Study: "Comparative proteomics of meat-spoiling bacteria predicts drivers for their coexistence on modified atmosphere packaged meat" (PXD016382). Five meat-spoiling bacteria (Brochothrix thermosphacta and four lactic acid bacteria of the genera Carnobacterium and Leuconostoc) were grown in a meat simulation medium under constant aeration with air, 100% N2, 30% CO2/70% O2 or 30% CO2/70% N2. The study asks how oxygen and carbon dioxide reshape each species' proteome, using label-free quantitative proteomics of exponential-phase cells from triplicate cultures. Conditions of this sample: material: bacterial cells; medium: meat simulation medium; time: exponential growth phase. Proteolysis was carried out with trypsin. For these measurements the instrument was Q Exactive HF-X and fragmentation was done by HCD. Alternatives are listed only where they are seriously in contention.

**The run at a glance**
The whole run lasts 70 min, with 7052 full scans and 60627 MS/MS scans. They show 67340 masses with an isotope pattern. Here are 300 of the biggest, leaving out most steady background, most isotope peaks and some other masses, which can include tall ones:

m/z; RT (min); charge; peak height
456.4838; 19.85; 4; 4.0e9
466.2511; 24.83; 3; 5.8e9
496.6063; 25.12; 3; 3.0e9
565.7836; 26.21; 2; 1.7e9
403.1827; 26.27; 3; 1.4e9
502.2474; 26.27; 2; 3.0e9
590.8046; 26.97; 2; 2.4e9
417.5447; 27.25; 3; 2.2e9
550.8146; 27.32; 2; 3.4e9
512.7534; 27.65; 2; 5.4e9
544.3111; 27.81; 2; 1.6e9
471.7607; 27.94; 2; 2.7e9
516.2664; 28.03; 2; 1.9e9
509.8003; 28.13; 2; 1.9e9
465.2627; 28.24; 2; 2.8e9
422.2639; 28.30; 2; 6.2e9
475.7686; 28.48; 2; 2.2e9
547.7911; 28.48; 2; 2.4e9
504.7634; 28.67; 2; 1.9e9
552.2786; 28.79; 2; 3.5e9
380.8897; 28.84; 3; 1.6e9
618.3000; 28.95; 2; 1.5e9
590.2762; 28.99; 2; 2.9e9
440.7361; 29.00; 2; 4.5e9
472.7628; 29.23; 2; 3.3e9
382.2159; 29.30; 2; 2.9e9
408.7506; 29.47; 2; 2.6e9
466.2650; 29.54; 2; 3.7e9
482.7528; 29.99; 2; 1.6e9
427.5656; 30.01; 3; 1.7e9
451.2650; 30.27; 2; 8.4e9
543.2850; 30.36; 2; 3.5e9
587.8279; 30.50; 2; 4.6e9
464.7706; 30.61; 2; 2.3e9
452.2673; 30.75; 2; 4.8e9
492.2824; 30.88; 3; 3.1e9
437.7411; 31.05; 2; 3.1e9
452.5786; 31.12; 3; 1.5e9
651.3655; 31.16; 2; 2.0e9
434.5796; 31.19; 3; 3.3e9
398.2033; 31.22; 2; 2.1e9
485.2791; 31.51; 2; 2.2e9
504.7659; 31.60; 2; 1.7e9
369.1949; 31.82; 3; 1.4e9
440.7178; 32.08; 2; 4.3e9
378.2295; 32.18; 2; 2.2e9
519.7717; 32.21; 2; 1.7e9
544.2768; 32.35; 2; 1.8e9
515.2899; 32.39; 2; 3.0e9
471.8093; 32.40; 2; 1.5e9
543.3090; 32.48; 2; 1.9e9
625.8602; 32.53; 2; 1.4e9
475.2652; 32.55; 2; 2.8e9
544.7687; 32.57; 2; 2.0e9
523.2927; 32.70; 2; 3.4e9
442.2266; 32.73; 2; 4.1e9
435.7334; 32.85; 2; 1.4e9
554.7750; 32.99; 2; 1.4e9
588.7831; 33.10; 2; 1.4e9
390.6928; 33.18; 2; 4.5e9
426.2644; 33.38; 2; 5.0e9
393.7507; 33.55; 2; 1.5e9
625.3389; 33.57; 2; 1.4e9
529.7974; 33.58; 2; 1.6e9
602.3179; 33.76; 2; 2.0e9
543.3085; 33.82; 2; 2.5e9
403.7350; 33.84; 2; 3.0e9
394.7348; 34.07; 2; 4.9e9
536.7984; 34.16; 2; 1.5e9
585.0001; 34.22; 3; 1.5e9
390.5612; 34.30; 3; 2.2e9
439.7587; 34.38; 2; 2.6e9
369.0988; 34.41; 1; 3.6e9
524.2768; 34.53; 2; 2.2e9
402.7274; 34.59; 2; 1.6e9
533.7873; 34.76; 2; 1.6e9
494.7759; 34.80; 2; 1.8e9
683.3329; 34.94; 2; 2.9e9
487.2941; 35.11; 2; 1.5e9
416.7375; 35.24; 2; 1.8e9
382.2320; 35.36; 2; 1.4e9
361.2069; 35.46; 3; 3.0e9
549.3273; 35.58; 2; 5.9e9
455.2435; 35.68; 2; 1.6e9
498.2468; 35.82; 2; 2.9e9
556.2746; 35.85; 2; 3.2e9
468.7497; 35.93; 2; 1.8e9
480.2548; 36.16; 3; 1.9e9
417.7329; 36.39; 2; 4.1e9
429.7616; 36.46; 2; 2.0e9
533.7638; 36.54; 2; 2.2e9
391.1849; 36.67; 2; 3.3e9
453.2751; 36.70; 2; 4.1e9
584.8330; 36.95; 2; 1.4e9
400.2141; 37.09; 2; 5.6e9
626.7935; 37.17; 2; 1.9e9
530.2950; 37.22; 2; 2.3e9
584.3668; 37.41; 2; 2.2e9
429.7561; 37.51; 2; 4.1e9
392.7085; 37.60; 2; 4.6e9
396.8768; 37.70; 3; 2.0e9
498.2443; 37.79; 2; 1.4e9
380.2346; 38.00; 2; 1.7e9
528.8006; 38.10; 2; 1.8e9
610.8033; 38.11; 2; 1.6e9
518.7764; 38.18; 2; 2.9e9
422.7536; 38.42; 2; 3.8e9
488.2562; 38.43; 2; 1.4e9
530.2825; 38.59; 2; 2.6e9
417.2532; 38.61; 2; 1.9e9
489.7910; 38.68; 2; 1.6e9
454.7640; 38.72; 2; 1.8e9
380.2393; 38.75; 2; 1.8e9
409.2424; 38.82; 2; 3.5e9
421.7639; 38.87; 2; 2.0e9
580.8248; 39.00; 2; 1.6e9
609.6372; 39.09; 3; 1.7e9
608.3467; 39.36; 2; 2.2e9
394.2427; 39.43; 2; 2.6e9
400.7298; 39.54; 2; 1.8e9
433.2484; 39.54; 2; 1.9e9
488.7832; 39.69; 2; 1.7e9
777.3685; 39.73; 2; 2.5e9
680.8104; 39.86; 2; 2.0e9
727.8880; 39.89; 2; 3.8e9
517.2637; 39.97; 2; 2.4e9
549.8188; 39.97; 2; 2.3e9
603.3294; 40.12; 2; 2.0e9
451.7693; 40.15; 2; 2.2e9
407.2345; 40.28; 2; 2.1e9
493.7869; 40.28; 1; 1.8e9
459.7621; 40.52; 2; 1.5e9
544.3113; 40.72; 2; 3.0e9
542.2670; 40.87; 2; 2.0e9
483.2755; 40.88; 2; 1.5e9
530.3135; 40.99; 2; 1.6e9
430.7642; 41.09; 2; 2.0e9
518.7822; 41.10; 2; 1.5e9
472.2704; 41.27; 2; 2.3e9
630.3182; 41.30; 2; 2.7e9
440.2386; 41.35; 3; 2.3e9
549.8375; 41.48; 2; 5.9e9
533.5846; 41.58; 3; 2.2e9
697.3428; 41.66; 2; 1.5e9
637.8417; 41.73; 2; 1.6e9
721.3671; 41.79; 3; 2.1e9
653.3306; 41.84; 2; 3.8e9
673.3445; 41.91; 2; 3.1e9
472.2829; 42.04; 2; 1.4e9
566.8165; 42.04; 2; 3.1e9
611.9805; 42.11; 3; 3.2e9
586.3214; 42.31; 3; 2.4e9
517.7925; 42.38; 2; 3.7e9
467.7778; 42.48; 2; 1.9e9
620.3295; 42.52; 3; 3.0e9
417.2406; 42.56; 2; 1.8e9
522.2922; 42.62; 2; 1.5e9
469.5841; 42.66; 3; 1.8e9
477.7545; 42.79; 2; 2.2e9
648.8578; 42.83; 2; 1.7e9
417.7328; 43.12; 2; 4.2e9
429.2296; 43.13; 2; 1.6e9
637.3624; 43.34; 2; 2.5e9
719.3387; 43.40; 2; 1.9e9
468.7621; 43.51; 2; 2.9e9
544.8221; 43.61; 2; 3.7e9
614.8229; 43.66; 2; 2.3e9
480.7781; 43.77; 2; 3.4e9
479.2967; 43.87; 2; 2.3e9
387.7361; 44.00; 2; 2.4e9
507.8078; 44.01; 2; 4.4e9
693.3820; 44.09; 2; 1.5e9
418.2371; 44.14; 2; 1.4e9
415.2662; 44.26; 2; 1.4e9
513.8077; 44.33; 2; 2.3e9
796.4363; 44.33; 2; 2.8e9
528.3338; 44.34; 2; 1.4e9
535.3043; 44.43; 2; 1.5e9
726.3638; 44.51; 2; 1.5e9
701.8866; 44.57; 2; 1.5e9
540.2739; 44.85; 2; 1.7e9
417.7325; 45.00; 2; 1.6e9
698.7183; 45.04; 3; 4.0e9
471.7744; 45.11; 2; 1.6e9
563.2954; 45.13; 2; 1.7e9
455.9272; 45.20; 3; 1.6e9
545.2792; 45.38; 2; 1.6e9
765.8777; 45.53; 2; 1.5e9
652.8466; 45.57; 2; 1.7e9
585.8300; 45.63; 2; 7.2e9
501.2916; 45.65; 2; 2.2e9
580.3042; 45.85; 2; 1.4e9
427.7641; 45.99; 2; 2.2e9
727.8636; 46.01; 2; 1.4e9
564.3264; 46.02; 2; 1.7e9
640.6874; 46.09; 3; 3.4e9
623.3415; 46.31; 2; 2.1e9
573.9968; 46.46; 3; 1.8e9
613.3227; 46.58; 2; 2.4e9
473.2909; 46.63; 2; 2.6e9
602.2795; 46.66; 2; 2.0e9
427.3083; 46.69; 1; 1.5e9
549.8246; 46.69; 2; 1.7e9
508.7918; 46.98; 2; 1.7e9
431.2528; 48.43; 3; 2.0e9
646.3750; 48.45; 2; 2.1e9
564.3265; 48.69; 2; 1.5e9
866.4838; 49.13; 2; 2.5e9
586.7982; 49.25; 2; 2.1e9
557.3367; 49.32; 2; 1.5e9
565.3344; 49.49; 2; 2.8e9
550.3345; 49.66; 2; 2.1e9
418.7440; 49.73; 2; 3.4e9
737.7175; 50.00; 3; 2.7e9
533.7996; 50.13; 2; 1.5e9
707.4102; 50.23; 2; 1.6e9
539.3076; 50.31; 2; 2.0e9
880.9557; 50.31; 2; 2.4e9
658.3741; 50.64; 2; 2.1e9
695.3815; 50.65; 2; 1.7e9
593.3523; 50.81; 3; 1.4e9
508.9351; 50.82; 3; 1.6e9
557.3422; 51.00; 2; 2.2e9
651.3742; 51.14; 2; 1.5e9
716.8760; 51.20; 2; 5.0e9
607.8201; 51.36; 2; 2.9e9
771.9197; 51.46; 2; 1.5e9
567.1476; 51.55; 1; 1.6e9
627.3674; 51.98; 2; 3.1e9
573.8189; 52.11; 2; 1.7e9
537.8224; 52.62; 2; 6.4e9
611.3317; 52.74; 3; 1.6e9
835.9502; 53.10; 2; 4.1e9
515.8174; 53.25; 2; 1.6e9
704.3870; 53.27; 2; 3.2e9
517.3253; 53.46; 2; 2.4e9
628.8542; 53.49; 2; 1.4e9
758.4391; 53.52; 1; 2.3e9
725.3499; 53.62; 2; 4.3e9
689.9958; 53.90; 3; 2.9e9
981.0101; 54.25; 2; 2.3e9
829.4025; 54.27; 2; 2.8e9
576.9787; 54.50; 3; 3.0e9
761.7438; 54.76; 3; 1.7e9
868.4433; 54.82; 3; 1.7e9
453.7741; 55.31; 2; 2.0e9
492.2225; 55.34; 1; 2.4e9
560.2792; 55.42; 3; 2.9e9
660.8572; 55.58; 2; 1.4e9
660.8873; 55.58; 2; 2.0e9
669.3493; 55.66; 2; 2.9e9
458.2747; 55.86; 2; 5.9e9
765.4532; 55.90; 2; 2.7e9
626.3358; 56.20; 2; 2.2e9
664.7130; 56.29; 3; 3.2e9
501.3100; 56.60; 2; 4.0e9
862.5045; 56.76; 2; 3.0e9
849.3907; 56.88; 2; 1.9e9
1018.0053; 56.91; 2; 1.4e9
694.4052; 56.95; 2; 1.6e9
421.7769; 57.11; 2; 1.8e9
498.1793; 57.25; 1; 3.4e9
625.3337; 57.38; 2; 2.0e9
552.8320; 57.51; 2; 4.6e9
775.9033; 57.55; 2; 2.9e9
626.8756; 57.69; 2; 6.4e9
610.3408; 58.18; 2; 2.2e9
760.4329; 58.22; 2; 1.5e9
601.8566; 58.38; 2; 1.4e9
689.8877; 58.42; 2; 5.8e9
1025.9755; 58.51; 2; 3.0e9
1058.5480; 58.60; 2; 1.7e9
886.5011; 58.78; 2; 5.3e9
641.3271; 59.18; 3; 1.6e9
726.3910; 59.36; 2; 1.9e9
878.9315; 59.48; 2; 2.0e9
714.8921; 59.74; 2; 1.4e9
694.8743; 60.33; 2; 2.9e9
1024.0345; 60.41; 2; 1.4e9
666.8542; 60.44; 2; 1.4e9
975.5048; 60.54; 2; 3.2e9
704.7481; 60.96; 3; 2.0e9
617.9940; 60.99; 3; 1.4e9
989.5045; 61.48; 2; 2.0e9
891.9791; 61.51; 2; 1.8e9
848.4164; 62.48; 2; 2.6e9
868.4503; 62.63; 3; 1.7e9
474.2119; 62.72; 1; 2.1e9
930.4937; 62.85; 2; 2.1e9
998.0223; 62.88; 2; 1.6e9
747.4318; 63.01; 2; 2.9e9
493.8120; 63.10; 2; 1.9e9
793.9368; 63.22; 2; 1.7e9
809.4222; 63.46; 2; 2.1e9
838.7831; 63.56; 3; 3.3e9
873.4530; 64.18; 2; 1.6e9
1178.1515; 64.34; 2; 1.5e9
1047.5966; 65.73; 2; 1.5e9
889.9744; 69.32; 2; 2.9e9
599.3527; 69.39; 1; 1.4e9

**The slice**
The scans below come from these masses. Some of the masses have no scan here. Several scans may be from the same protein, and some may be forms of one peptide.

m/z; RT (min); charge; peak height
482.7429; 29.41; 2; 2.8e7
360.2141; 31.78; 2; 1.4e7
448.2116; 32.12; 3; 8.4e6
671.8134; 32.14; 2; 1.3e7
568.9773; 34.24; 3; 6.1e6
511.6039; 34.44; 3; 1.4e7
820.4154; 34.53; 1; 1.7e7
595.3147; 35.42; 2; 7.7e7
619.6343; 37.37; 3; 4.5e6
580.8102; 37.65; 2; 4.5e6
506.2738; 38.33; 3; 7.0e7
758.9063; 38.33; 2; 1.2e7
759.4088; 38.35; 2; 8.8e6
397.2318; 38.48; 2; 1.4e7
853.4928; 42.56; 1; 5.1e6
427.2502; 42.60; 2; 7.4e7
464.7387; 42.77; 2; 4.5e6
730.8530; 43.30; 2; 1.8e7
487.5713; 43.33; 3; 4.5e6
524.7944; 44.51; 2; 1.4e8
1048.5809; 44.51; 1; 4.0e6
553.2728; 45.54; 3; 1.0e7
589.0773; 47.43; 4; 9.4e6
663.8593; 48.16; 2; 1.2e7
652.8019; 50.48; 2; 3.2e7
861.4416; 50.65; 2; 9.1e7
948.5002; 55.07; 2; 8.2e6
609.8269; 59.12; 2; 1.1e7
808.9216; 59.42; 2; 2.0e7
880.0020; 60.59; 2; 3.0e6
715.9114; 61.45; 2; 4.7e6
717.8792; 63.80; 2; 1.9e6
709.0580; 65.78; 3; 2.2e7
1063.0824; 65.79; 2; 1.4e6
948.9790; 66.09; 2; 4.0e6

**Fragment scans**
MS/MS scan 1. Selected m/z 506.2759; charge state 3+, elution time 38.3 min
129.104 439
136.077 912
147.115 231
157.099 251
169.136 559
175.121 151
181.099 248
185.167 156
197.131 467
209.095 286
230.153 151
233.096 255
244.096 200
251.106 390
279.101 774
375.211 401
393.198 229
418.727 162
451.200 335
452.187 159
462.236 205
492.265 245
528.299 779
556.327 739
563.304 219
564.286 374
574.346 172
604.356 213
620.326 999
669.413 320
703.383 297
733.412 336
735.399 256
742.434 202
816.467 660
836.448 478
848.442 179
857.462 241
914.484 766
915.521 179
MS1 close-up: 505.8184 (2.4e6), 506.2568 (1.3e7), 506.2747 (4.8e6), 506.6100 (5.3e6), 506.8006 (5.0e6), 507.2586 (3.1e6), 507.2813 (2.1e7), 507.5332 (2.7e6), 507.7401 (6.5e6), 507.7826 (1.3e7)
Possible peptides:
1) QPDQIVTMTKPMK, probability 99%
Ion assignments: y1-H2O (129.104), y1 (147.115), b2-NH3 (209.095), y3 (375.211), y7(2+) (418.727), b4-H2O (451.200), b4-NH3 (452.187), b5-H2O (564.286), y5 (604.356), b11(2+) (620.326), y6 (735.399), y7 (836.448)

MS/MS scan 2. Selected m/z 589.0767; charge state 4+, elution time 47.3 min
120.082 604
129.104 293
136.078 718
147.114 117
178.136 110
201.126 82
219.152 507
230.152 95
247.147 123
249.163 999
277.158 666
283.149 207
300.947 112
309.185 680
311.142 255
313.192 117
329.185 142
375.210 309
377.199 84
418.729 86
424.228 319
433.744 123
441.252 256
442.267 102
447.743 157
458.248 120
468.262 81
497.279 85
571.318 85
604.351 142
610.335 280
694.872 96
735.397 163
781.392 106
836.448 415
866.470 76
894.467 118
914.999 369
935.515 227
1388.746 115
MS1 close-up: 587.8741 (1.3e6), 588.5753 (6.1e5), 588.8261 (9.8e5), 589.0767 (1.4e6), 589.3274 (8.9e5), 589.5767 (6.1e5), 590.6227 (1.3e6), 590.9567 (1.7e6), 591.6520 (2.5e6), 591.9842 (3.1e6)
Possible peptides:
1) IYFVPSKQPDQIVTMTKPMK via the M+2 peak, probability 99%
Ion assignments: immonium F (120.082), y1-H2O (129.104), immonium Y (136.078), y1 (147.114), internal-VT (201.126), internal-FV-CO (219.152), internal-TK (230.152), internal-FV (247.147), a2 (249.163), b2 (277.158), internal-YF-CO (283.149), internal-YF (311.142), internal-PSK (313.192), y3 (375.210), y7(2+) (418.729), b3 (424.228), internal-PSKQ (441.252), internal-QIVT (442.267), internal-MTKP (458.248), y8(2+) (468.262), y5 (604.351), y16(3+) (610.335), y12(2+) (694.872), y6 (735.397), y7 (836.448), y15(2+) (866.470), y16(2+) (914.999), y8 (935.515), y12 (1388.746)

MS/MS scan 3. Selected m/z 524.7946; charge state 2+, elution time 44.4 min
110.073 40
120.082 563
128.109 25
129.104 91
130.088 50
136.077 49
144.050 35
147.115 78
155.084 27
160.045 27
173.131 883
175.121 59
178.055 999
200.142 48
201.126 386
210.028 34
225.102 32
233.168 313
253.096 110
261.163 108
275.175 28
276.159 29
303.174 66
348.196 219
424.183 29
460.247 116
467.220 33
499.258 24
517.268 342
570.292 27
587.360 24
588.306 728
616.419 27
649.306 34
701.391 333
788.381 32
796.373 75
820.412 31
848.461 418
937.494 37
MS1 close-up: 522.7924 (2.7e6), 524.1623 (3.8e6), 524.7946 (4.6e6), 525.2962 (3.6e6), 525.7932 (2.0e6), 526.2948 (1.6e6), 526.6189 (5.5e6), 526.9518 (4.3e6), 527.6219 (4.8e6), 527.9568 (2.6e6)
Possible peptides:
1) SLFIAGPSEK, probability 99%
Ion assignments: immonium F (120.082), y1-H2O (129.104), y1-NH3 (130.088), y1 (147.115), internal-GP (155.084), a2 (173.131), b2 (201.126), internal-LF-CO (233.168), internal-LF (261.163), y2 (276.159), b3 (348.196), y4 (460.247), y5-H2O (499.258), y5 (517.268), y6-H2O (570.292), y6 (588.306), y7 (701.391), y8 (848.461)

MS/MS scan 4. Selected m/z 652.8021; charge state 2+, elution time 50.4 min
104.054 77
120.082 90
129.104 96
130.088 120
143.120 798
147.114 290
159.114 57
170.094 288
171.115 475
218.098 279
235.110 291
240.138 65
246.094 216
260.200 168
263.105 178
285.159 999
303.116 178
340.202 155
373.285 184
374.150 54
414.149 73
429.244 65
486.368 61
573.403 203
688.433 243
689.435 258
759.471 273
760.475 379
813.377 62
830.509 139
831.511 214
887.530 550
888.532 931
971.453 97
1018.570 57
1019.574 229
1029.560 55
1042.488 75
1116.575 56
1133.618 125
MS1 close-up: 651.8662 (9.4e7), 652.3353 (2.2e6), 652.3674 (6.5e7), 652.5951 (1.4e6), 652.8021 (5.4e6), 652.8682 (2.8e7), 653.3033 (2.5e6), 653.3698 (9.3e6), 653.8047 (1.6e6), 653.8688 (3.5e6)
Possible peptides:
1) DFASAWTTDYK, probability 90%
Ion assignments: immonium F (120.082), y1-H2O (129.104), y1-NH3 (130.088), y1 (147.114), a2 (235.110), b2 (263.105), y6 (813.377), y8 (971.453), y9 (1042.488)

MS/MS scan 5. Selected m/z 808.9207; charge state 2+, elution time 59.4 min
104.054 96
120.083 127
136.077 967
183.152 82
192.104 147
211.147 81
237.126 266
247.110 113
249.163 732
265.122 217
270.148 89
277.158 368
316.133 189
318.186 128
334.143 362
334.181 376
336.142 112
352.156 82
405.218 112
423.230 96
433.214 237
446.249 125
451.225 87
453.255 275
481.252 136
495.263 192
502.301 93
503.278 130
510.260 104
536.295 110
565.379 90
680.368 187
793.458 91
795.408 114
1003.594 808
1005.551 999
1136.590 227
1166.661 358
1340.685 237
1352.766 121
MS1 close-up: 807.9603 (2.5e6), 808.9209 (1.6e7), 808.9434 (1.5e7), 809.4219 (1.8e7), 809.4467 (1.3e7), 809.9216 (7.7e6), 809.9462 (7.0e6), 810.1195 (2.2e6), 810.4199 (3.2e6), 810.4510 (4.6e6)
Possible peptides:
1) YLGFMPLNSVSNFK, probability 90%
Ion assignments: immonium M (104.054), immonium F (120.083), immonium Y (136.077), internal-PL-CO (183.152), internal-PL (211.147), a2 (249.163), b2 (277.158), internal-LGF (318.186), b3 (334.181), internal-GFM (336.142), a4 (453.255), b4 (481.252), y4 (495.263), y9(2+) (503.278), y7 (795.408), y9 (1005.551), y10 (1136.590), y12 (1340.685)
Probably co-isolated: YTSVYPLLGLAYEK, 2+, precursor 808.95. Ions: b2 (265.122), b3 (352.156), b4 (451.225), y4 (510.260), y6 (680.368), y7 (793.458), y9 (1003.594), y10 (1166.661), y12 (1352.766)

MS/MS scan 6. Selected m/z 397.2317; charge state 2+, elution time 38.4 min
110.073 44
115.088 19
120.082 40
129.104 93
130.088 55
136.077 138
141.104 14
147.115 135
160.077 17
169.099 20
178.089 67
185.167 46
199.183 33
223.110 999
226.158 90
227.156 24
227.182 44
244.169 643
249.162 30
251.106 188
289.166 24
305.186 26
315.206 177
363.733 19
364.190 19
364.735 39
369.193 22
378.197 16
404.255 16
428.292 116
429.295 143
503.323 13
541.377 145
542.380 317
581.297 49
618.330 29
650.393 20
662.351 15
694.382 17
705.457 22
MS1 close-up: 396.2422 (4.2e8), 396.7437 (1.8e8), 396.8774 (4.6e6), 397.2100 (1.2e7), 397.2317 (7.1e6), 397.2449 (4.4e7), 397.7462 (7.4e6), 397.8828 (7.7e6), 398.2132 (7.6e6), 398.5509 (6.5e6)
Possible peptides:
1) VLFETGK, probability 65%
Ion assignments: immonium F (120.082), y1-H2O (129.104), y1-NH3 (130.088), y1 (147.115), a2 (185.167), y3 (305.186), y5 (581.297), y6 (694.382)

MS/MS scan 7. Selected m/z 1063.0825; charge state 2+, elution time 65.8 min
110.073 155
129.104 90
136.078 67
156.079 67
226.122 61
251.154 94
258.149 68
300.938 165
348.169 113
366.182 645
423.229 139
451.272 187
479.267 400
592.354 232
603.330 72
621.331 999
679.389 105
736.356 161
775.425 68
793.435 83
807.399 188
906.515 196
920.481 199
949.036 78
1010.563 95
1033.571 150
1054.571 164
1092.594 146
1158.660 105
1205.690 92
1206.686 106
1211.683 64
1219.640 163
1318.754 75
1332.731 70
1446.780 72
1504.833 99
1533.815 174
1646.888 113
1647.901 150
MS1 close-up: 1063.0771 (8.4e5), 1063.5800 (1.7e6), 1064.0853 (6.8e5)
Possible peptides:
1) LDHLLSNLWLLADPTFEK, probability 99%
Ion assignments: immonium H (110.073), y1-H2O (129.104), internal-HL (251.154), y2-H2O (258.149), b3-H2O (348.169), b3 (366.182), y3 (423.229), a4 (451.272), b4 (479.267), b5 (592.354), y5-H2O (603.330), y5 (621.331), b6 (679.389), y6 (736.356), b7-H2O (775.425), b7 (793.435), y7 (807.399), b8 (906.515), y8 (920.481), y16(2+) (949.036), y9 (1033.571), p-NH3(2+) (1054.571), b9 (1092.594), b10 (1205.690), b10+i (1206.686), y10 (1219.640), b11 (1318.754), y11 (1332.731), y12 (1446.780), b13 (1504.833), y13 (1533.815), y14 (1646.888), y14+i (1647.901)

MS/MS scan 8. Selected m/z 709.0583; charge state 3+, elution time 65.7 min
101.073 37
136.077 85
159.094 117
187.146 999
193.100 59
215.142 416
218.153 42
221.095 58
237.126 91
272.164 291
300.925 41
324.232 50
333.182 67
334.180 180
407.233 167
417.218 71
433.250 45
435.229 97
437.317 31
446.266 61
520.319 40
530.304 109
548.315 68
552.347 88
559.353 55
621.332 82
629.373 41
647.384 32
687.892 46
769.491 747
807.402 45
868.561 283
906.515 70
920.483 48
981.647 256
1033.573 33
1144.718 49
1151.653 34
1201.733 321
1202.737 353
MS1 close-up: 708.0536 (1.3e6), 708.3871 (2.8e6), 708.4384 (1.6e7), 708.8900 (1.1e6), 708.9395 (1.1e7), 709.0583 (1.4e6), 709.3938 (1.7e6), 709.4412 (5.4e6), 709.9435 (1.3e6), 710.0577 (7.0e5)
Same neutral mass as scan 7, in a different charge state and at about the same time. Recurring here: scan 7's b8, y5, y7, y8 and y9.
Possible peptides:
1) LDHLLSNLWLLADPTFEK, probability 90%
Ion assignments: immonium W (159.094), y5 (621.332), y7 (807.402), b8 (906.515), y8 (920.483), y9 (1033.573)

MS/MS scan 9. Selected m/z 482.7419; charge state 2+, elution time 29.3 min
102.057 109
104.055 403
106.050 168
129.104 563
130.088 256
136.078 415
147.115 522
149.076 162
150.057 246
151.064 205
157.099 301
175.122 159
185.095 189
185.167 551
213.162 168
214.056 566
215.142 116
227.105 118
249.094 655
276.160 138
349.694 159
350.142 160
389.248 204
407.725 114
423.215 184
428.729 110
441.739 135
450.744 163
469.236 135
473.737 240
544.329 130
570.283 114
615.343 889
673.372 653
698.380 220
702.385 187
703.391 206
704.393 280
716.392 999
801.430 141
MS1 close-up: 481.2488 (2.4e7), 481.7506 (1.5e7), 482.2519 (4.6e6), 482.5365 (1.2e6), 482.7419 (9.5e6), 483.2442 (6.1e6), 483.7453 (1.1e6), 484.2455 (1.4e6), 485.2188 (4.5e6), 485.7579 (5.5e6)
Possible peptides:
1) TM[+15.9949]TPELEK, probability 99%
Ion assignments: immonium E (102.057), immonium M (104.055), y1-H2O (129.104), y1-NH3 (130.088), y1 (147.115), b2-CH4SO (185.095), internal-PE (227.105), b2 (249.094), y2 (276.160), y6-H2O(2+) (349.694), b3 (350.142), y3 (389.248), y7-H2O(2+) (423.215), p-CH4SO(2+) (450.744), internal-PELE (469.236), p-H2O(2+) (473.737), y5 (615.343), y6-H2O (698.380), y6 (716.392)

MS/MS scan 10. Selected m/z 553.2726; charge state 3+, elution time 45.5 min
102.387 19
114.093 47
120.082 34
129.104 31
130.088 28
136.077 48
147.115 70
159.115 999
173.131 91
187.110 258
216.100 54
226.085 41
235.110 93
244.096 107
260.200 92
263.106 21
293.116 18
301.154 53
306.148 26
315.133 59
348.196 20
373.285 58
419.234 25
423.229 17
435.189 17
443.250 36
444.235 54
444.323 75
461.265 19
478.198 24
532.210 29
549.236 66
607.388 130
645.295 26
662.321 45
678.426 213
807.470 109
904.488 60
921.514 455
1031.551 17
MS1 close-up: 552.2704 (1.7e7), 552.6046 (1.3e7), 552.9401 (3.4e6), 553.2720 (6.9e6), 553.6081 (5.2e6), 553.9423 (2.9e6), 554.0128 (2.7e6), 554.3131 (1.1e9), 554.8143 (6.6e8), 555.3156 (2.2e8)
Possible peptides:
1) DFASAWTTDYKQPK, probability 50%
Ion assignments: immonium F (120.082), y1-H2O (129.104), y1-NH3 (130.088), immonium Y (136.077), y1 (147.115), a2 (235.110), b2 (263.106), a3 (306.148)

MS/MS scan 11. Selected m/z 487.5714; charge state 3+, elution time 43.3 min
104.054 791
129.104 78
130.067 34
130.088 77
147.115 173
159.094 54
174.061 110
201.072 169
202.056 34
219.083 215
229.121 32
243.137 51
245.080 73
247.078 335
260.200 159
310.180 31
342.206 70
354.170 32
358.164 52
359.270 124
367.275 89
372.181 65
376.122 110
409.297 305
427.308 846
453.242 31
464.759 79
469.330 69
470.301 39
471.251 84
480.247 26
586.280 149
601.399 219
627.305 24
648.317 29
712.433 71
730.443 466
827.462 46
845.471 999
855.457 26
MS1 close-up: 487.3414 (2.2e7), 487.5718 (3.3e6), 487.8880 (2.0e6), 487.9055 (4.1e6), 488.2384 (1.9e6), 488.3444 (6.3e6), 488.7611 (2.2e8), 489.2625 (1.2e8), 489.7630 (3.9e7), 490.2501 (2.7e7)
Possible peptides:
1) RDFASAWTTDYK, probability 90%
Ion assignments: y1-H2O (129.104), y1-NH3 (130.088), y1 (147.115), immonium W (159.094), y2 (310.180), y10-H2O(2+) (586.280), y5 (627.305), b6 (648.317)

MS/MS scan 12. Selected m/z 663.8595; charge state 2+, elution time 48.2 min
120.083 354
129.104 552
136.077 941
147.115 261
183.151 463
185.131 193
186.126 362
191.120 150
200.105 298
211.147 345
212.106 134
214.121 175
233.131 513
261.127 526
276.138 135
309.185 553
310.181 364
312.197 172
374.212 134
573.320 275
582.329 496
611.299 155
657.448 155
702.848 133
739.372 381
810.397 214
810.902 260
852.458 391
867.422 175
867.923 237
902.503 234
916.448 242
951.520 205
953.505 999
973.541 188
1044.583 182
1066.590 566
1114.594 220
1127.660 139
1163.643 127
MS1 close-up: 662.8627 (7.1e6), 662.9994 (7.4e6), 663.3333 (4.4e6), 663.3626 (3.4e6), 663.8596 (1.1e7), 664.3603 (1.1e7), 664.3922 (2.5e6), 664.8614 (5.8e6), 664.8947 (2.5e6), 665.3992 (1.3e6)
Possible peptides:
1) YPLTLTDNVYK, probability 99%
Ion assignments: y1-H2O (129.104), immonium Y (136.077), y1 (147.115), internal-PL-CO (183.151), internal-NV-CO (186.126), internal-PL (211.147), internal-NV (214.121), a2 (233.131), b2 (261.127), y2 (310.181), internal-PLT (312.197), b3 (374.212), y10-H2O(2+) (573.320), y10(2+) (582.329), y6 (739.372), y7 (852.458), y8 (953.505), y9 (1066.590), y10 (1163.643)

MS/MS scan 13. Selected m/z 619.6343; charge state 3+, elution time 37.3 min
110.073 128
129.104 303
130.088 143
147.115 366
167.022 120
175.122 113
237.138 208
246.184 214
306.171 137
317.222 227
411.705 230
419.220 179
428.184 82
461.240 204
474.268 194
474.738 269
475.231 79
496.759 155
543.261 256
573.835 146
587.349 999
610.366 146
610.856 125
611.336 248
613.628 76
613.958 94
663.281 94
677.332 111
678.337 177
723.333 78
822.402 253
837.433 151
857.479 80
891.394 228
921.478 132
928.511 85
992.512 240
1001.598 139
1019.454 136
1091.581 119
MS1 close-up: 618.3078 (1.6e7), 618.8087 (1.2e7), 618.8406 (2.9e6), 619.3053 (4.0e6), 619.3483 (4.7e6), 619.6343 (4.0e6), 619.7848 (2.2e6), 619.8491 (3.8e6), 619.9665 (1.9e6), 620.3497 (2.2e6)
Possible peptides:
1) LDERDFDQPEHAVER via the M+1 peak, probability 85%
Ion assignments: immonium H (110.073), y1 (175.122), y5(2+) (306.171), y7(2+) (419.220), y4 (474.268), y8-NH3(2+) (474.738), y13(3+) (543.261), y5 (611.336), p-NH3(3+) (613.628), p-NH3(3+)+i (613.958), y7 (837.433), b7 (891.394), b8 (1019.454)

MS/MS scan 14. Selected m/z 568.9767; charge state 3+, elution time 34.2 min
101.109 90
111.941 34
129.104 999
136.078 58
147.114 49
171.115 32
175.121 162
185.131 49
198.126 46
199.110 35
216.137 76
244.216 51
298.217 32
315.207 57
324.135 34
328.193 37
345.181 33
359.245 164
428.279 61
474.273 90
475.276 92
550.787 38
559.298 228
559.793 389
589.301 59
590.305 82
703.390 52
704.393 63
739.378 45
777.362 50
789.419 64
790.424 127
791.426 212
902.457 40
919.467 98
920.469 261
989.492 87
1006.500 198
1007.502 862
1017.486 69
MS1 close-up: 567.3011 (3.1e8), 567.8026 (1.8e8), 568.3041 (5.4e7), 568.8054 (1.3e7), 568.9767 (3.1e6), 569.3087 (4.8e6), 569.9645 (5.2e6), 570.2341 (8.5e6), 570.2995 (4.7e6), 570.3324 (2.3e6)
Possible peptides:
1) KVIAIYSHEGYEPAK, probability 60%
Ion assignments: a1 (101.109), y1-H2O (129.104), immonium Y (136.078), y1 (147.114), y3 (315.207), y5-H2O (589.301), y13(2+) (739.378)

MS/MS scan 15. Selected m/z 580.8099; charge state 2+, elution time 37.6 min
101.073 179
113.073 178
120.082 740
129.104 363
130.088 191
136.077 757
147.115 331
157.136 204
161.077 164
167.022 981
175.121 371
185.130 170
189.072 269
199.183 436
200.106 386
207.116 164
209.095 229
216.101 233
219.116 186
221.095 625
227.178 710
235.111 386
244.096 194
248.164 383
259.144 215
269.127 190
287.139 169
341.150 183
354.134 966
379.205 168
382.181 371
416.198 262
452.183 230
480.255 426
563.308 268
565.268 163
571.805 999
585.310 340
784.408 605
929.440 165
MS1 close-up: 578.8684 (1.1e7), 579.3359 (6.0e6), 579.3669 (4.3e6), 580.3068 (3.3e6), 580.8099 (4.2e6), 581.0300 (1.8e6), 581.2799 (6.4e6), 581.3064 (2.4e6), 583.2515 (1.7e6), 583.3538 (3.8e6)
Relative to scan 1, the neutral mass is about 356.20 Da lighter. Shared peaks include scan 1's y1. Shifted by that mass: scan 1's y5 to 248.164 (y2 here), y6 to 379.205 (y3 here), y7 to 480.255 (y4 here).
Possible peptides:
1) QPDQIVTMTK, probability 99%
Ion assignments: a1 (101.073), y1-H2O (129.104), y1-NH3 (130.088), y1 (147.115), b2-NH3 (209.095), y2 (248.164), b3 (341.150), y3 (379.205), b4-NH3 (452.183), y4 (480.255), b5-NH3 (565.268), p-H2O(2+) (571.805)

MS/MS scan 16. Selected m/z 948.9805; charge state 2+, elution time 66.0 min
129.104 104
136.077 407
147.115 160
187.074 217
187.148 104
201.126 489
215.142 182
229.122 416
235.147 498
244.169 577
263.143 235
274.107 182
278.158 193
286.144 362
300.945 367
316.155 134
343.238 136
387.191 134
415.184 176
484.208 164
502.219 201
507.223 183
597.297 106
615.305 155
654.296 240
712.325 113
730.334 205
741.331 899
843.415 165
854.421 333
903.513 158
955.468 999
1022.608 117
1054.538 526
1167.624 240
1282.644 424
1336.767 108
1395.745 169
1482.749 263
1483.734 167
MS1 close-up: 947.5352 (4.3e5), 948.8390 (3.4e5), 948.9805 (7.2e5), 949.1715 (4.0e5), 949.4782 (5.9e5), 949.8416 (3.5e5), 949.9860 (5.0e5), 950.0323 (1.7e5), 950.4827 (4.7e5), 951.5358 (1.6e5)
Possible peptides:
1) DLGESLDLVTISFNDMK, probability 99%
Ion assignments: y1-H2O (129.104), y1 (147.115), internal-GE (187.074), internal-TI-CO (187.148), a2 (201.126), internal-TI (215.142), b2 (229.122), internal-GES (274.107), y2 (278.158), b3 (286.144), internal-SLD (316.155), a4 (387.191), b4 (415.184), b5-H2O (484.208), b5 (502.219), y4 (507.223), b6-H2O (597.297), b6 (615.305), y5 (654.296), b7-H2O (712.325), b7 (730.334), y6 (741.331), b8 (843.415), y7 (854.421), y8 (955.468), y9 (1054.538), y10 (1167.624), y11 (1282.644), y12 (1395.745), y13 (1482.749)

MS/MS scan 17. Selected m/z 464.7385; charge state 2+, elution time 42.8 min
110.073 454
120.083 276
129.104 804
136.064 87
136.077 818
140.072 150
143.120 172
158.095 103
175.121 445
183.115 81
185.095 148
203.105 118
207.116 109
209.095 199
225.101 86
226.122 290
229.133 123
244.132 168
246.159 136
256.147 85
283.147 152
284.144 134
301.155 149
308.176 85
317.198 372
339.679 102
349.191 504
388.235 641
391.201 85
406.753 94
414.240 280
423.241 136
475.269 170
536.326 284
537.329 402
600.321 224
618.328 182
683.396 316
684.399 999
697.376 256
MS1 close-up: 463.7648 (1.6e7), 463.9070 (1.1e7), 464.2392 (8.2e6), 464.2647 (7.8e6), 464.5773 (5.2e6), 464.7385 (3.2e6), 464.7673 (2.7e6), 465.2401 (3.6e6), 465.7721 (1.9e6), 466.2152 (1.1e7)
Possible peptides:
1) FYGIGESR, probability 15%
2) EDFITFR via the M+1 peak, probability 15%
3) YFGIGESR, probability 5%
Another sequence also explains some of the peaks.
Ion assignments, taking the likeliest candidate: immonium F (120.083), immonium Y (136.077), y1-NH3 (158.095), y1 (175.121), a2 (283.147), y6-NH3(2+) (301.155), y3 (391.201), y6-H2O (600.321), y6 (618.328)

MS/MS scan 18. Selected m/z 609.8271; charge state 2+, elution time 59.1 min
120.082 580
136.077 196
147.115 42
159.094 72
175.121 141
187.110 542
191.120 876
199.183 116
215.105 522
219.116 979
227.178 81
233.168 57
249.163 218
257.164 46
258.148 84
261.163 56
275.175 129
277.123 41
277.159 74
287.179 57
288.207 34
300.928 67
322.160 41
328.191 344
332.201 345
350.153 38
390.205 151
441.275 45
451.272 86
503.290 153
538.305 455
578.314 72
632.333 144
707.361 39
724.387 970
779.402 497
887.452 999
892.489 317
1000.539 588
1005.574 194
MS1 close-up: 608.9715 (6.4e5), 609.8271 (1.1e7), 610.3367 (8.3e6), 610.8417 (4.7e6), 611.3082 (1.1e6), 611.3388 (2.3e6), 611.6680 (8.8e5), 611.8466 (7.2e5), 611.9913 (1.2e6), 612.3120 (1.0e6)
Possible peptides:
1) AFLYWSYLR, probability 99%
Ion assignments: immonium F (120.082), immonium Y (136.077), immonium W (159.094), y1 (175.121), a2 (191.120), b2 (219.116), internal-FL-CO (233.168), internal-LY-CO (249.163), internal-FL (261.163), internal-LY (277.159), y2 (288.207), internal-YW-CO (322.160), b3 (332.201), internal-YW (350.153), y3 (451.272), y4 (538.305), y5-NH3 (707.361), y5 (724.387), y6 (887.452), y7 (1000.539)

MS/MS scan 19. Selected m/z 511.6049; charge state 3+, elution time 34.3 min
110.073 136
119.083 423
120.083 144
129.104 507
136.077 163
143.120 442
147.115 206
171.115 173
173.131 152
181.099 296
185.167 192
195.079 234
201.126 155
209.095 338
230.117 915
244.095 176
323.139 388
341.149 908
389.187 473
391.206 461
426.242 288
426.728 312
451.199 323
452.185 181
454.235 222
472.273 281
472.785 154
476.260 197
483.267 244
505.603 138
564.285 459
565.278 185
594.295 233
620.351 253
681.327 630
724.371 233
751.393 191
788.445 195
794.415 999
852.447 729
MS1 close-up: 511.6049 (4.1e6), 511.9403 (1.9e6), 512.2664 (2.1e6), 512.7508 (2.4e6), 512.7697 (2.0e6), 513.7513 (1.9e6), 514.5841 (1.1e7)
Against scan 1, the neutral mass is about 15.99 Da heavier. The peaks in common include scan 1's y1. Shifted by that mass, divided by the ion's charge: scan 1's y3 to 391.206, y5 to 620.351, y6 to 751.393, y7 to 852.447, y7(2+) to 426.728.
Possible peptides:
1) QPDQIVTMTKPM[+15.9949]K, probability 99%
Ion assignments: y1-H2O (129.104), y1 (147.115), b2-NH3 (209.095), b3-H2O (323.139), b3 (341.149), y3 (391.206), y7(2+) (426.728), b4-H2O (451.199), b4-NH3 (452.185), internal-PDQI (454.235), y8(2+) (476.260), p-H2O(3+) (505.603), b5-H2O (564.285), y5 (620.351), y6 (751.393), y7-CH4SO (788.445), y7 (852.447)

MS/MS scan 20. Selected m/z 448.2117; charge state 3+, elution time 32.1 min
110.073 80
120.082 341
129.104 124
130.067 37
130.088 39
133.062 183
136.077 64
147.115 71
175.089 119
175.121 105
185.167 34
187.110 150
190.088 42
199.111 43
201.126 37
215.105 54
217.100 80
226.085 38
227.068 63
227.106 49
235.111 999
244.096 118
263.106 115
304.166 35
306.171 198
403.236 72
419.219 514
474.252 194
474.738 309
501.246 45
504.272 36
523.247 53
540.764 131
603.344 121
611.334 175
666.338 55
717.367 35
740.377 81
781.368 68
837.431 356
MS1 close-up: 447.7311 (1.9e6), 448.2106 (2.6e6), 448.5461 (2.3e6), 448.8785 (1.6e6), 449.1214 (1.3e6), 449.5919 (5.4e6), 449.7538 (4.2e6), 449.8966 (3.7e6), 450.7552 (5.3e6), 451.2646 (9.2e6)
Possible peptides:
1) DFDQPEHAVER, probability 99%
Ion assignments: immonium H (110.073), immonium F (120.082), y1 (175.121), internal-PE-CO (199.111), internal-PE (227.106), a2 (235.111), internal-DQ (244.096), b2 (263.106), y2 (304.166), y5(2+) (306.171), y3 (403.236), y7(2+) (419.219), y8-NH3(2+) (474.738), y9(2+) (540.764), y5 (611.334), y6 (740.377), y7 (837.431)

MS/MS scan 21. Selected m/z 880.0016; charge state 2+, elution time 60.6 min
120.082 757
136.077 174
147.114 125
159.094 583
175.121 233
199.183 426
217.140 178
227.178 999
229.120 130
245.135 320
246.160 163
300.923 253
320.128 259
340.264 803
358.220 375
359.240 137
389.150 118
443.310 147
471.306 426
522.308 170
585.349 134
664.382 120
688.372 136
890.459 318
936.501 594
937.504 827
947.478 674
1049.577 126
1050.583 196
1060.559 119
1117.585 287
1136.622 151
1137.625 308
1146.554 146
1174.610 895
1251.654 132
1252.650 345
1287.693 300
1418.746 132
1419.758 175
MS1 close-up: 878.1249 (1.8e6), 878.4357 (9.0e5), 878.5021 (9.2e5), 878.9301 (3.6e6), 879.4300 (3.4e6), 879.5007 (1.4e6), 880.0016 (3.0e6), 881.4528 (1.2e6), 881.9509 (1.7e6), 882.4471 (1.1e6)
Possible peptides:
1) LIIMIGGLGPTTDDLTK via the M+1 peak, probability 99%
Ion assignments: y1 (147.114), a2 (199.183), internal-IM-CO (217.140), b2 (227.178), internal-DL (229.120), internal-IM (245.135), b3 (340.264), internal-IIM (358.220), a4 (443.310), b4 (471.306), y8 (890.459), y9 (947.478), y10 (1060.559), y11 (1117.585), y12 (1174.610), y13 (1287.693), y14 (1418.746), y14+i (1419.758)

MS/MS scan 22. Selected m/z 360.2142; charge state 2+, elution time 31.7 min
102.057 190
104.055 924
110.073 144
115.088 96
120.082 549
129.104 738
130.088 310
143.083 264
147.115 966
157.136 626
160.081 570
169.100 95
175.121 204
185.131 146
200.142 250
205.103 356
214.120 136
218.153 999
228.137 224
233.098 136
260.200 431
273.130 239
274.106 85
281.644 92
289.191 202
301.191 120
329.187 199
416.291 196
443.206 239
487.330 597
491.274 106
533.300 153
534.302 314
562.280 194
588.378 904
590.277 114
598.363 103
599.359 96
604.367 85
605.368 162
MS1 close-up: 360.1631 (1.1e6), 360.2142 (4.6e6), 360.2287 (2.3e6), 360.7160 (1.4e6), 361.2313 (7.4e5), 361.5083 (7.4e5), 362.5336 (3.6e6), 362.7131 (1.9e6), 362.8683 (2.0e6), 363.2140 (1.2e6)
Possible peptides:
1) MTAGVIK, probability 85%
Ion assignments: immonium M (104.055), y1-H2O (129.104), y1-NH3 (130.088), y1 (147.115), a2 (205.103), internal-AGV (228.137), b2 (233.098), y2 (260.200), internal-TAGV (329.187), y4 (416.291), y5 (487.330), y6 (588.378)

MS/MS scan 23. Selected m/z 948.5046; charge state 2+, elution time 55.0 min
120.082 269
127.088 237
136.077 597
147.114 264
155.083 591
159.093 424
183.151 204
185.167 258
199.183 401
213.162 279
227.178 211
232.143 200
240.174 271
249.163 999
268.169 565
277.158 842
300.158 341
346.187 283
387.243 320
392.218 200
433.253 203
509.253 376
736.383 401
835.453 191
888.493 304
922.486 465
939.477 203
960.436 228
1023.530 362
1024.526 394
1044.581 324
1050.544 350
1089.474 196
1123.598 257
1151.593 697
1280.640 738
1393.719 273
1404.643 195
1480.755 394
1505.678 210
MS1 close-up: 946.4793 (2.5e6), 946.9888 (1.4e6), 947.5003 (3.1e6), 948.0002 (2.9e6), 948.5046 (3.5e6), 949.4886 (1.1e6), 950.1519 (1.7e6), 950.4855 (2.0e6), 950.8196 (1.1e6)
Possible peptides:
1) GPIFSIETQSVNLYNGR via the M+1 peak, probability 99%
Ion assignments: immonium F (120.082), a2 (127.088), immonium Y (136.077), b2 (155.083), y2 (232.143), a3 (240.174), internal-LY-CO (249.163), b3 (268.169), internal-LY (277.158), y3 (346.187), y4 (509.253), y6 (736.383), y7 (835.453), y8 (922.486), p-NH3(2+) (939.477), y9 (1050.544), y10 (1151.593), y11 (1280.640), y12 (1393.719), y13 (1480.755)

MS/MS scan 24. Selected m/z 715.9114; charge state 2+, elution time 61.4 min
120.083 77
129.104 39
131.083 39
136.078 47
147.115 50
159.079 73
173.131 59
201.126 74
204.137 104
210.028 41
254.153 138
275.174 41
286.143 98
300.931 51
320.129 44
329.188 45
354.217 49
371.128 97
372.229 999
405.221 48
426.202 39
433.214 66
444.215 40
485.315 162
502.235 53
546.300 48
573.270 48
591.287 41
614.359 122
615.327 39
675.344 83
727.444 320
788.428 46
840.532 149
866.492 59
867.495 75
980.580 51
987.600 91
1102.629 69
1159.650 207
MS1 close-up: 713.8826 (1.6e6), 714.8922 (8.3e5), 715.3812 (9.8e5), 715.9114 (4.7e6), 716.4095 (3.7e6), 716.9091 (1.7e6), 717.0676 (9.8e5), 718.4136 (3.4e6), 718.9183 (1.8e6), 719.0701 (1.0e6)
Possible peptides:
1) ASIGDFILEIPAGK, probability 90%
Ion assignments: immonium F (120.083), y1-H2O (129.104), a2 (131.083), y1 (147.115), b2 (159.079), internal-SI-CO (173.131), internal-SI (201.126), y2 (204.137), b3-H2O (254.153), y3 (275.174), internal-IGD (286.143), internal-GDF (320.129), b4 (329.188), y4-H2O (354.217), y4 (372.229), b5-H2O (426.202), internal-IGDF (433.214), b5 (444.215), y5 (485.315), b6-H2O (573.270), b6 (591.287), y6 (614.359), y7 (727.444), y8 (840.532), y9 (987.600), y10 (1102.629), y11 (1159.650)

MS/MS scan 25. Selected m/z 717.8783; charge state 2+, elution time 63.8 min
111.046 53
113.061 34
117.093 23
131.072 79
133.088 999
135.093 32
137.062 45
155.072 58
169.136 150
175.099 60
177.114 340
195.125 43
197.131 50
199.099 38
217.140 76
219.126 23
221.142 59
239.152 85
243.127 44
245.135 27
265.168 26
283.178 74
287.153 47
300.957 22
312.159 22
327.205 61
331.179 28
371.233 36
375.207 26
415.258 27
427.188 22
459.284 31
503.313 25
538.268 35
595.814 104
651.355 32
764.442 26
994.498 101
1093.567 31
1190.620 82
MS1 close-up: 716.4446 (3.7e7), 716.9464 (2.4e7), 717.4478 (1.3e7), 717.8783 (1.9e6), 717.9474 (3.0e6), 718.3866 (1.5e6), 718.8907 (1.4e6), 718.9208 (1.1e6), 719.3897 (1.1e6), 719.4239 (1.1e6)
Possible peptides:
1) LMPVDDLLSEFR, probability 99%
Ion assignments: a2 (217.140), b2 (245.135), y4 (538.268), y10(2+) (595.814), y5 (651.355), y6 (764.442), y8 (994.498), y9 (1093.567), y10 (1190.620)

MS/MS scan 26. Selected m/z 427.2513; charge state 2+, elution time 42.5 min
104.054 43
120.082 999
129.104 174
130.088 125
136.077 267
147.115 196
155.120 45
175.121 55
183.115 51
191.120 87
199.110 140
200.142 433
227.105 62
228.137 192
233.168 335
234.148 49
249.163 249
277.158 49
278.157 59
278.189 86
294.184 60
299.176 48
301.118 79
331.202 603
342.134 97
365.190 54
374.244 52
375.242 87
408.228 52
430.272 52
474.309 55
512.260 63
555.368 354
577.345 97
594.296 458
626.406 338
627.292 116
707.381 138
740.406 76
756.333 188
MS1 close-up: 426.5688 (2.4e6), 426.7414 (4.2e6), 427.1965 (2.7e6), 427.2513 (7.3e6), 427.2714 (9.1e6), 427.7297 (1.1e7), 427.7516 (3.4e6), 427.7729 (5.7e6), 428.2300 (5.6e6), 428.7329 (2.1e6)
Possible peptides:
1) IYFVPSK, probability 99%
Ion assignments: immonium F (120.082), y1-H2O (129.104), y1-NH3 (130.088), immonium Y (136.077), y1 (147.115), y2 (234.148), a2 (249.163), b2 (277.158), y3 (331.202), y4 (430.272), y5 (577.345), b6 (707.381), y6 (740.406)

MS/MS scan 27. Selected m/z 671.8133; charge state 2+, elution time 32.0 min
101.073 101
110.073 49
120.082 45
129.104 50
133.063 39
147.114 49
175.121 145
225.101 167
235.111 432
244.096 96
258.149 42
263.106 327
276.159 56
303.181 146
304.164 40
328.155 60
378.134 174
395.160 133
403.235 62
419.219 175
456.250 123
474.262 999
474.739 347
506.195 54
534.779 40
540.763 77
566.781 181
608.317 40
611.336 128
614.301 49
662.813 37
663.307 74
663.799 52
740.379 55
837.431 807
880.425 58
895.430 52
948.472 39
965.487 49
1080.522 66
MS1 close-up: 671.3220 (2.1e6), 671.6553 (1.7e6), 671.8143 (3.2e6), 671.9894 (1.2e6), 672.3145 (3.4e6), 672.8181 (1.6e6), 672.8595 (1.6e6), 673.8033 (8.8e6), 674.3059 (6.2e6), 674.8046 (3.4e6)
Same neutral mass as scan 20, in a different charge state and at about the same time. Shared peaks include that scan's y1, y2, y3, y5, y6, y7, y7(2+) and y9(2+).
Possible peptides:
1) DFDQPEHAVER, probability 99%
Ion assignments: immonium Q (101.073), immonium H (110.073), immonium F (120.082), y1 (175.121), a2 (235.111), internal-DQ (244.096), b2 (263.106), y2 (304.164), b3 (378.134), y3 (403.235), y7(2+) (419.219), y8-NH3(2+) (474.739), b4 (506.195), y9(2+) (540.763), y5 (611.336), y10(2+) (614.301), p-H2O(2+) (662.813), y6 (740.379), y7 (837.431), y8-NH3 (948.472), y8 (965.487), y9 (1080.522)

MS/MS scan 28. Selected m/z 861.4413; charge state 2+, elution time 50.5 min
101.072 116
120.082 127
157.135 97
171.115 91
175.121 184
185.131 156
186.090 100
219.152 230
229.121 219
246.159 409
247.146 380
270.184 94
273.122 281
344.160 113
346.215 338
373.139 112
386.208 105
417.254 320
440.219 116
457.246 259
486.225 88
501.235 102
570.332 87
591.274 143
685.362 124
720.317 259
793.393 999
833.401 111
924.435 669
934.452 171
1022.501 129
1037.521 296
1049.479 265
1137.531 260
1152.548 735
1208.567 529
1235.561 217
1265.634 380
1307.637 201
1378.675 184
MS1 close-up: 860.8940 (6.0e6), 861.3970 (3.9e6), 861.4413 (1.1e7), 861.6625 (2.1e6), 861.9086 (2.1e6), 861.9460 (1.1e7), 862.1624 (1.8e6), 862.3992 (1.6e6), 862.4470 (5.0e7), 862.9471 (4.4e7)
Possible peptides:
1) LASGQIDIMPTYADAR, probability 99%
Ion assignments: immonium Q (101.072), a2 (157.135), y1 (175.121), b2 (185.131), internal-GQ (186.090), y2 (246.159), internal-SGQ (273.122), y3-NH3 (344.160), internal-SGQI (386.208), b5-NH3 (440.219), b5 (457.246), b6 (570.332), b7 (685.362), y7 (793.393), y8 (924.435), y9 (1037.521), y10 (1152.548), y11 (1265.634)
Probably co-isolated: LDAGEWDTIENGMNR, 2+, precursor 860.89. Ions: b2 (229.121), b5 (486.225), y5 (591.274), y6 (720.317), y7 (833.401), y8 (934.452), y9 (1049.479), y10 (1235.561)

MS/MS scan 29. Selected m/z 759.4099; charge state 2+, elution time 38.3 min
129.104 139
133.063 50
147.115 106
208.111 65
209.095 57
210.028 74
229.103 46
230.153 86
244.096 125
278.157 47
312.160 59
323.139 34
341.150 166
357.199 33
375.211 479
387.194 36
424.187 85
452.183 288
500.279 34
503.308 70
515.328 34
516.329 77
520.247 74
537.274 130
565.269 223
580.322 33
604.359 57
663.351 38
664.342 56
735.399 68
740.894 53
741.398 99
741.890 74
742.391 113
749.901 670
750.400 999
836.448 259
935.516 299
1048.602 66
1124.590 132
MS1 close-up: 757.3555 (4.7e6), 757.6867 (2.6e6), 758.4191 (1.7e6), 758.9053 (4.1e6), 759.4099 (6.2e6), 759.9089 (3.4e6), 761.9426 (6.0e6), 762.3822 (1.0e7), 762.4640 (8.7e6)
Possible peptides:
1) QPDQIVTMTKPMK via the M+1 peak, probability 99%
Ion assignments: y1-H2O (129.104), y1 (147.115), b2-H2O (208.111), b2-NH3 (209.095), internal-PM (229.103), internal-TK (230.153), internal-DQ (244.096), y2 (278.157), b3-H2O (323.139), b3 (341.150), y3-H2O (357.199), y3 (375.211), b4-NH3 (452.183), y4 (503.308), b5-NH3 (565.269), y10-NH3(2+) (580.322), y5 (604.359), b6-H2O (663.351), b6-NH3 (664.342), y6 (735.399), p-H2O(2+) (749.901), p-NH3(2+) (750.400), y7 (836.448), y8 (935.516), y9 (1048.602), b10-H2O (1124.590)

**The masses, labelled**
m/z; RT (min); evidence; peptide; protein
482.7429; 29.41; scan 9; TM[+15.9949]TPELEK; PhnD/SsuA/transferrin family substrate-binding protein (A0AB35FXA4)
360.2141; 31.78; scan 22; MTAGVIK; NUDIX hydrolase (A0AB35FWW3)
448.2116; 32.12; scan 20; DFDQPEHAVER; NUDIX hydrolase (A0AB35FWW3)
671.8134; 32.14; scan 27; DFDQPEHAVER; NUDIX hydrolase (A0AB35FWW3)
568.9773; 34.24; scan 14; KVIAIYSHEGYEPAK (uncertain); PhnD/SsuA/transferrin family substrate-binding protein (A0AB35FXA4), if the peptide is right
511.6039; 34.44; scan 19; QPDQIVTMTKPM[+15.9949]K; PhnD/SsuA/transferrin family substrate-binding protein (A0AB35FXA4)
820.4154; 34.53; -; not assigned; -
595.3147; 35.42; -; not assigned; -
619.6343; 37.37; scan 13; LDERDFDQPEHAVER via the M+1 peak; NUDIX hydrolase (A0AB35FWW3)
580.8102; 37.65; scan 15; QPDQIVTMTK; PhnD/SsuA/transferrin family substrate-binding protein (A0AB35FXA4)
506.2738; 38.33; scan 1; QPDQIVTMTKPMK; PhnD/SsuA/transferrin family substrate-binding protein (A0AB35FXA4)
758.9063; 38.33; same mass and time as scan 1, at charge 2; QPDQIVTMTKPMK; PhnD/SsuA/transferrin family substrate-binding protein (A0AB35FXA4)
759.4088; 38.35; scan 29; QPDQIVTMTKPMK via the M+1 peak; PhnD/SsuA/transferrin family substrate-binding protein (A0AB35FXA4)
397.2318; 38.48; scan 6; VLFETGK (uncertain); NUDIX hydrolase (A0AB35FWW3), if the peptide is right
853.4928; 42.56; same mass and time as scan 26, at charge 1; IYFVPSK; PhnD/SsuA/transferrin family substrate-binding protein (A0AB35FXA4)
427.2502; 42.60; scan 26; IYFVPSK; PhnD/SsuA/transferrin family substrate-binding protein (A0AB35FXA4)
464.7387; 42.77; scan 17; FYGIGESR (only a guess); -
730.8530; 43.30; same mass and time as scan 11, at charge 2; RDFASAWTTDYK; PhnD/SsuA/transferrin family substrate-binding protein (A0AB35FXA4)
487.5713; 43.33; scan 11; RDFASAWTTDYK; PhnD/SsuA/transferrin family substrate-binding protein (A0AB35FXA4)
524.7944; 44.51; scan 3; SLFIAGPSEK; PhnD/SsuA/transferrin family substrate-binding protein (A0AB35FXA4)
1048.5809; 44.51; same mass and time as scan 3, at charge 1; SLFIAGPSEK; PhnD/SsuA/transferrin family substrate-binding protein (A0AB35FXA4)
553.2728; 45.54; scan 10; DFASAWTTDYKQPK (only a guess); PhnD/SsuA/transferrin family substrate-binding protein (A0AB35FXA4), if the peptide is right
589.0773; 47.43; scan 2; IYFVPSKQPDQIVTMTKPMK via the M+2 peak; PhnD/SsuA/transferrin family substrate-binding protein (A0AB35FXA4)
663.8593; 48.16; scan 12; YPLTLTDNVYK; Thiamine diphosphokinase (A0AB35FZ28)
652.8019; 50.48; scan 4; DFASAWTTDYK; PhnD/SsuA/transferrin family substrate-binding protein (A0AB35FXA4)
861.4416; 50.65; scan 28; LASGQIDIMPTYADAR; PhnD/SsuA/transferrin family substrate-binding protein (A0AB35FXA4)
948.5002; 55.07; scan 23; GPIFSIETQSVNLYNGR via the M+1 peak; NUDIX hydrolase (A0AB35FWW3)
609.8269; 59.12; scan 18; AFLYWSYLR; NUDIX hydrolase (A0AB35FWW3)
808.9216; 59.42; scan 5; YLGFMPLNSVSNFK; Thiamine diphosphokinase (A0AB35FZ28)
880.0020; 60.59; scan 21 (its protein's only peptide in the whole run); LIIMIGGLGPTTDDLTK via the M+1 peak; cinA (rests on one peptide)
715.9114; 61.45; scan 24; ASIGDFILEIPAGK; NUDIX hydrolase (A0AB35FWW3)
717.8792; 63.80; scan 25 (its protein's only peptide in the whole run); LMPVDDLLSEFR; SAM-dependent methyltransferase (A0AB35FX78) (rests on one peptide)
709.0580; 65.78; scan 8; LDHLLSNLWLLADPTFEK; Thiamine diphosphokinase (A0AB35FZ28)
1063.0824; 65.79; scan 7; LDHLLSNLWLLADPTFEK; Thiamine diphosphokinase (A0AB35FZ28)
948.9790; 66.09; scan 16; DLGESLDLVTISFNDMK; NUDIX hydrolase (A0AB35FWW3)

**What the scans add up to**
- Scans 1, 2, 3, 4, 9, 11, 15, 19, 26, 28 and 29: 9 peptides of PhnD/SsuA/transferrin family substrate-binding protein (KII88_00575, A0AB35FXA4). These scans cover residues 43-62, 155-164, 233-260 and 291-298 of its 348 residues. Scans 10 and 14 may belong here too.
- Scans 5, 7, 8 and 12: 3 peptides of Thiamine diphosphokinase (KII88_03850, A0AB35FZ28). These scans cover residues 106-123, 155-168 and 174-184 of its 214 residues.
- Scans 13, 16, 18, 20, 22, 23, 24 and 27: 7 peptides of NUDIX hydrolase (KII88_01055, A0AB35FWW3). These scans cover residues 16-32, 64-92, 100-106, 142-158 and 174-182 of its 183 residues. Scan 6 may belong here too.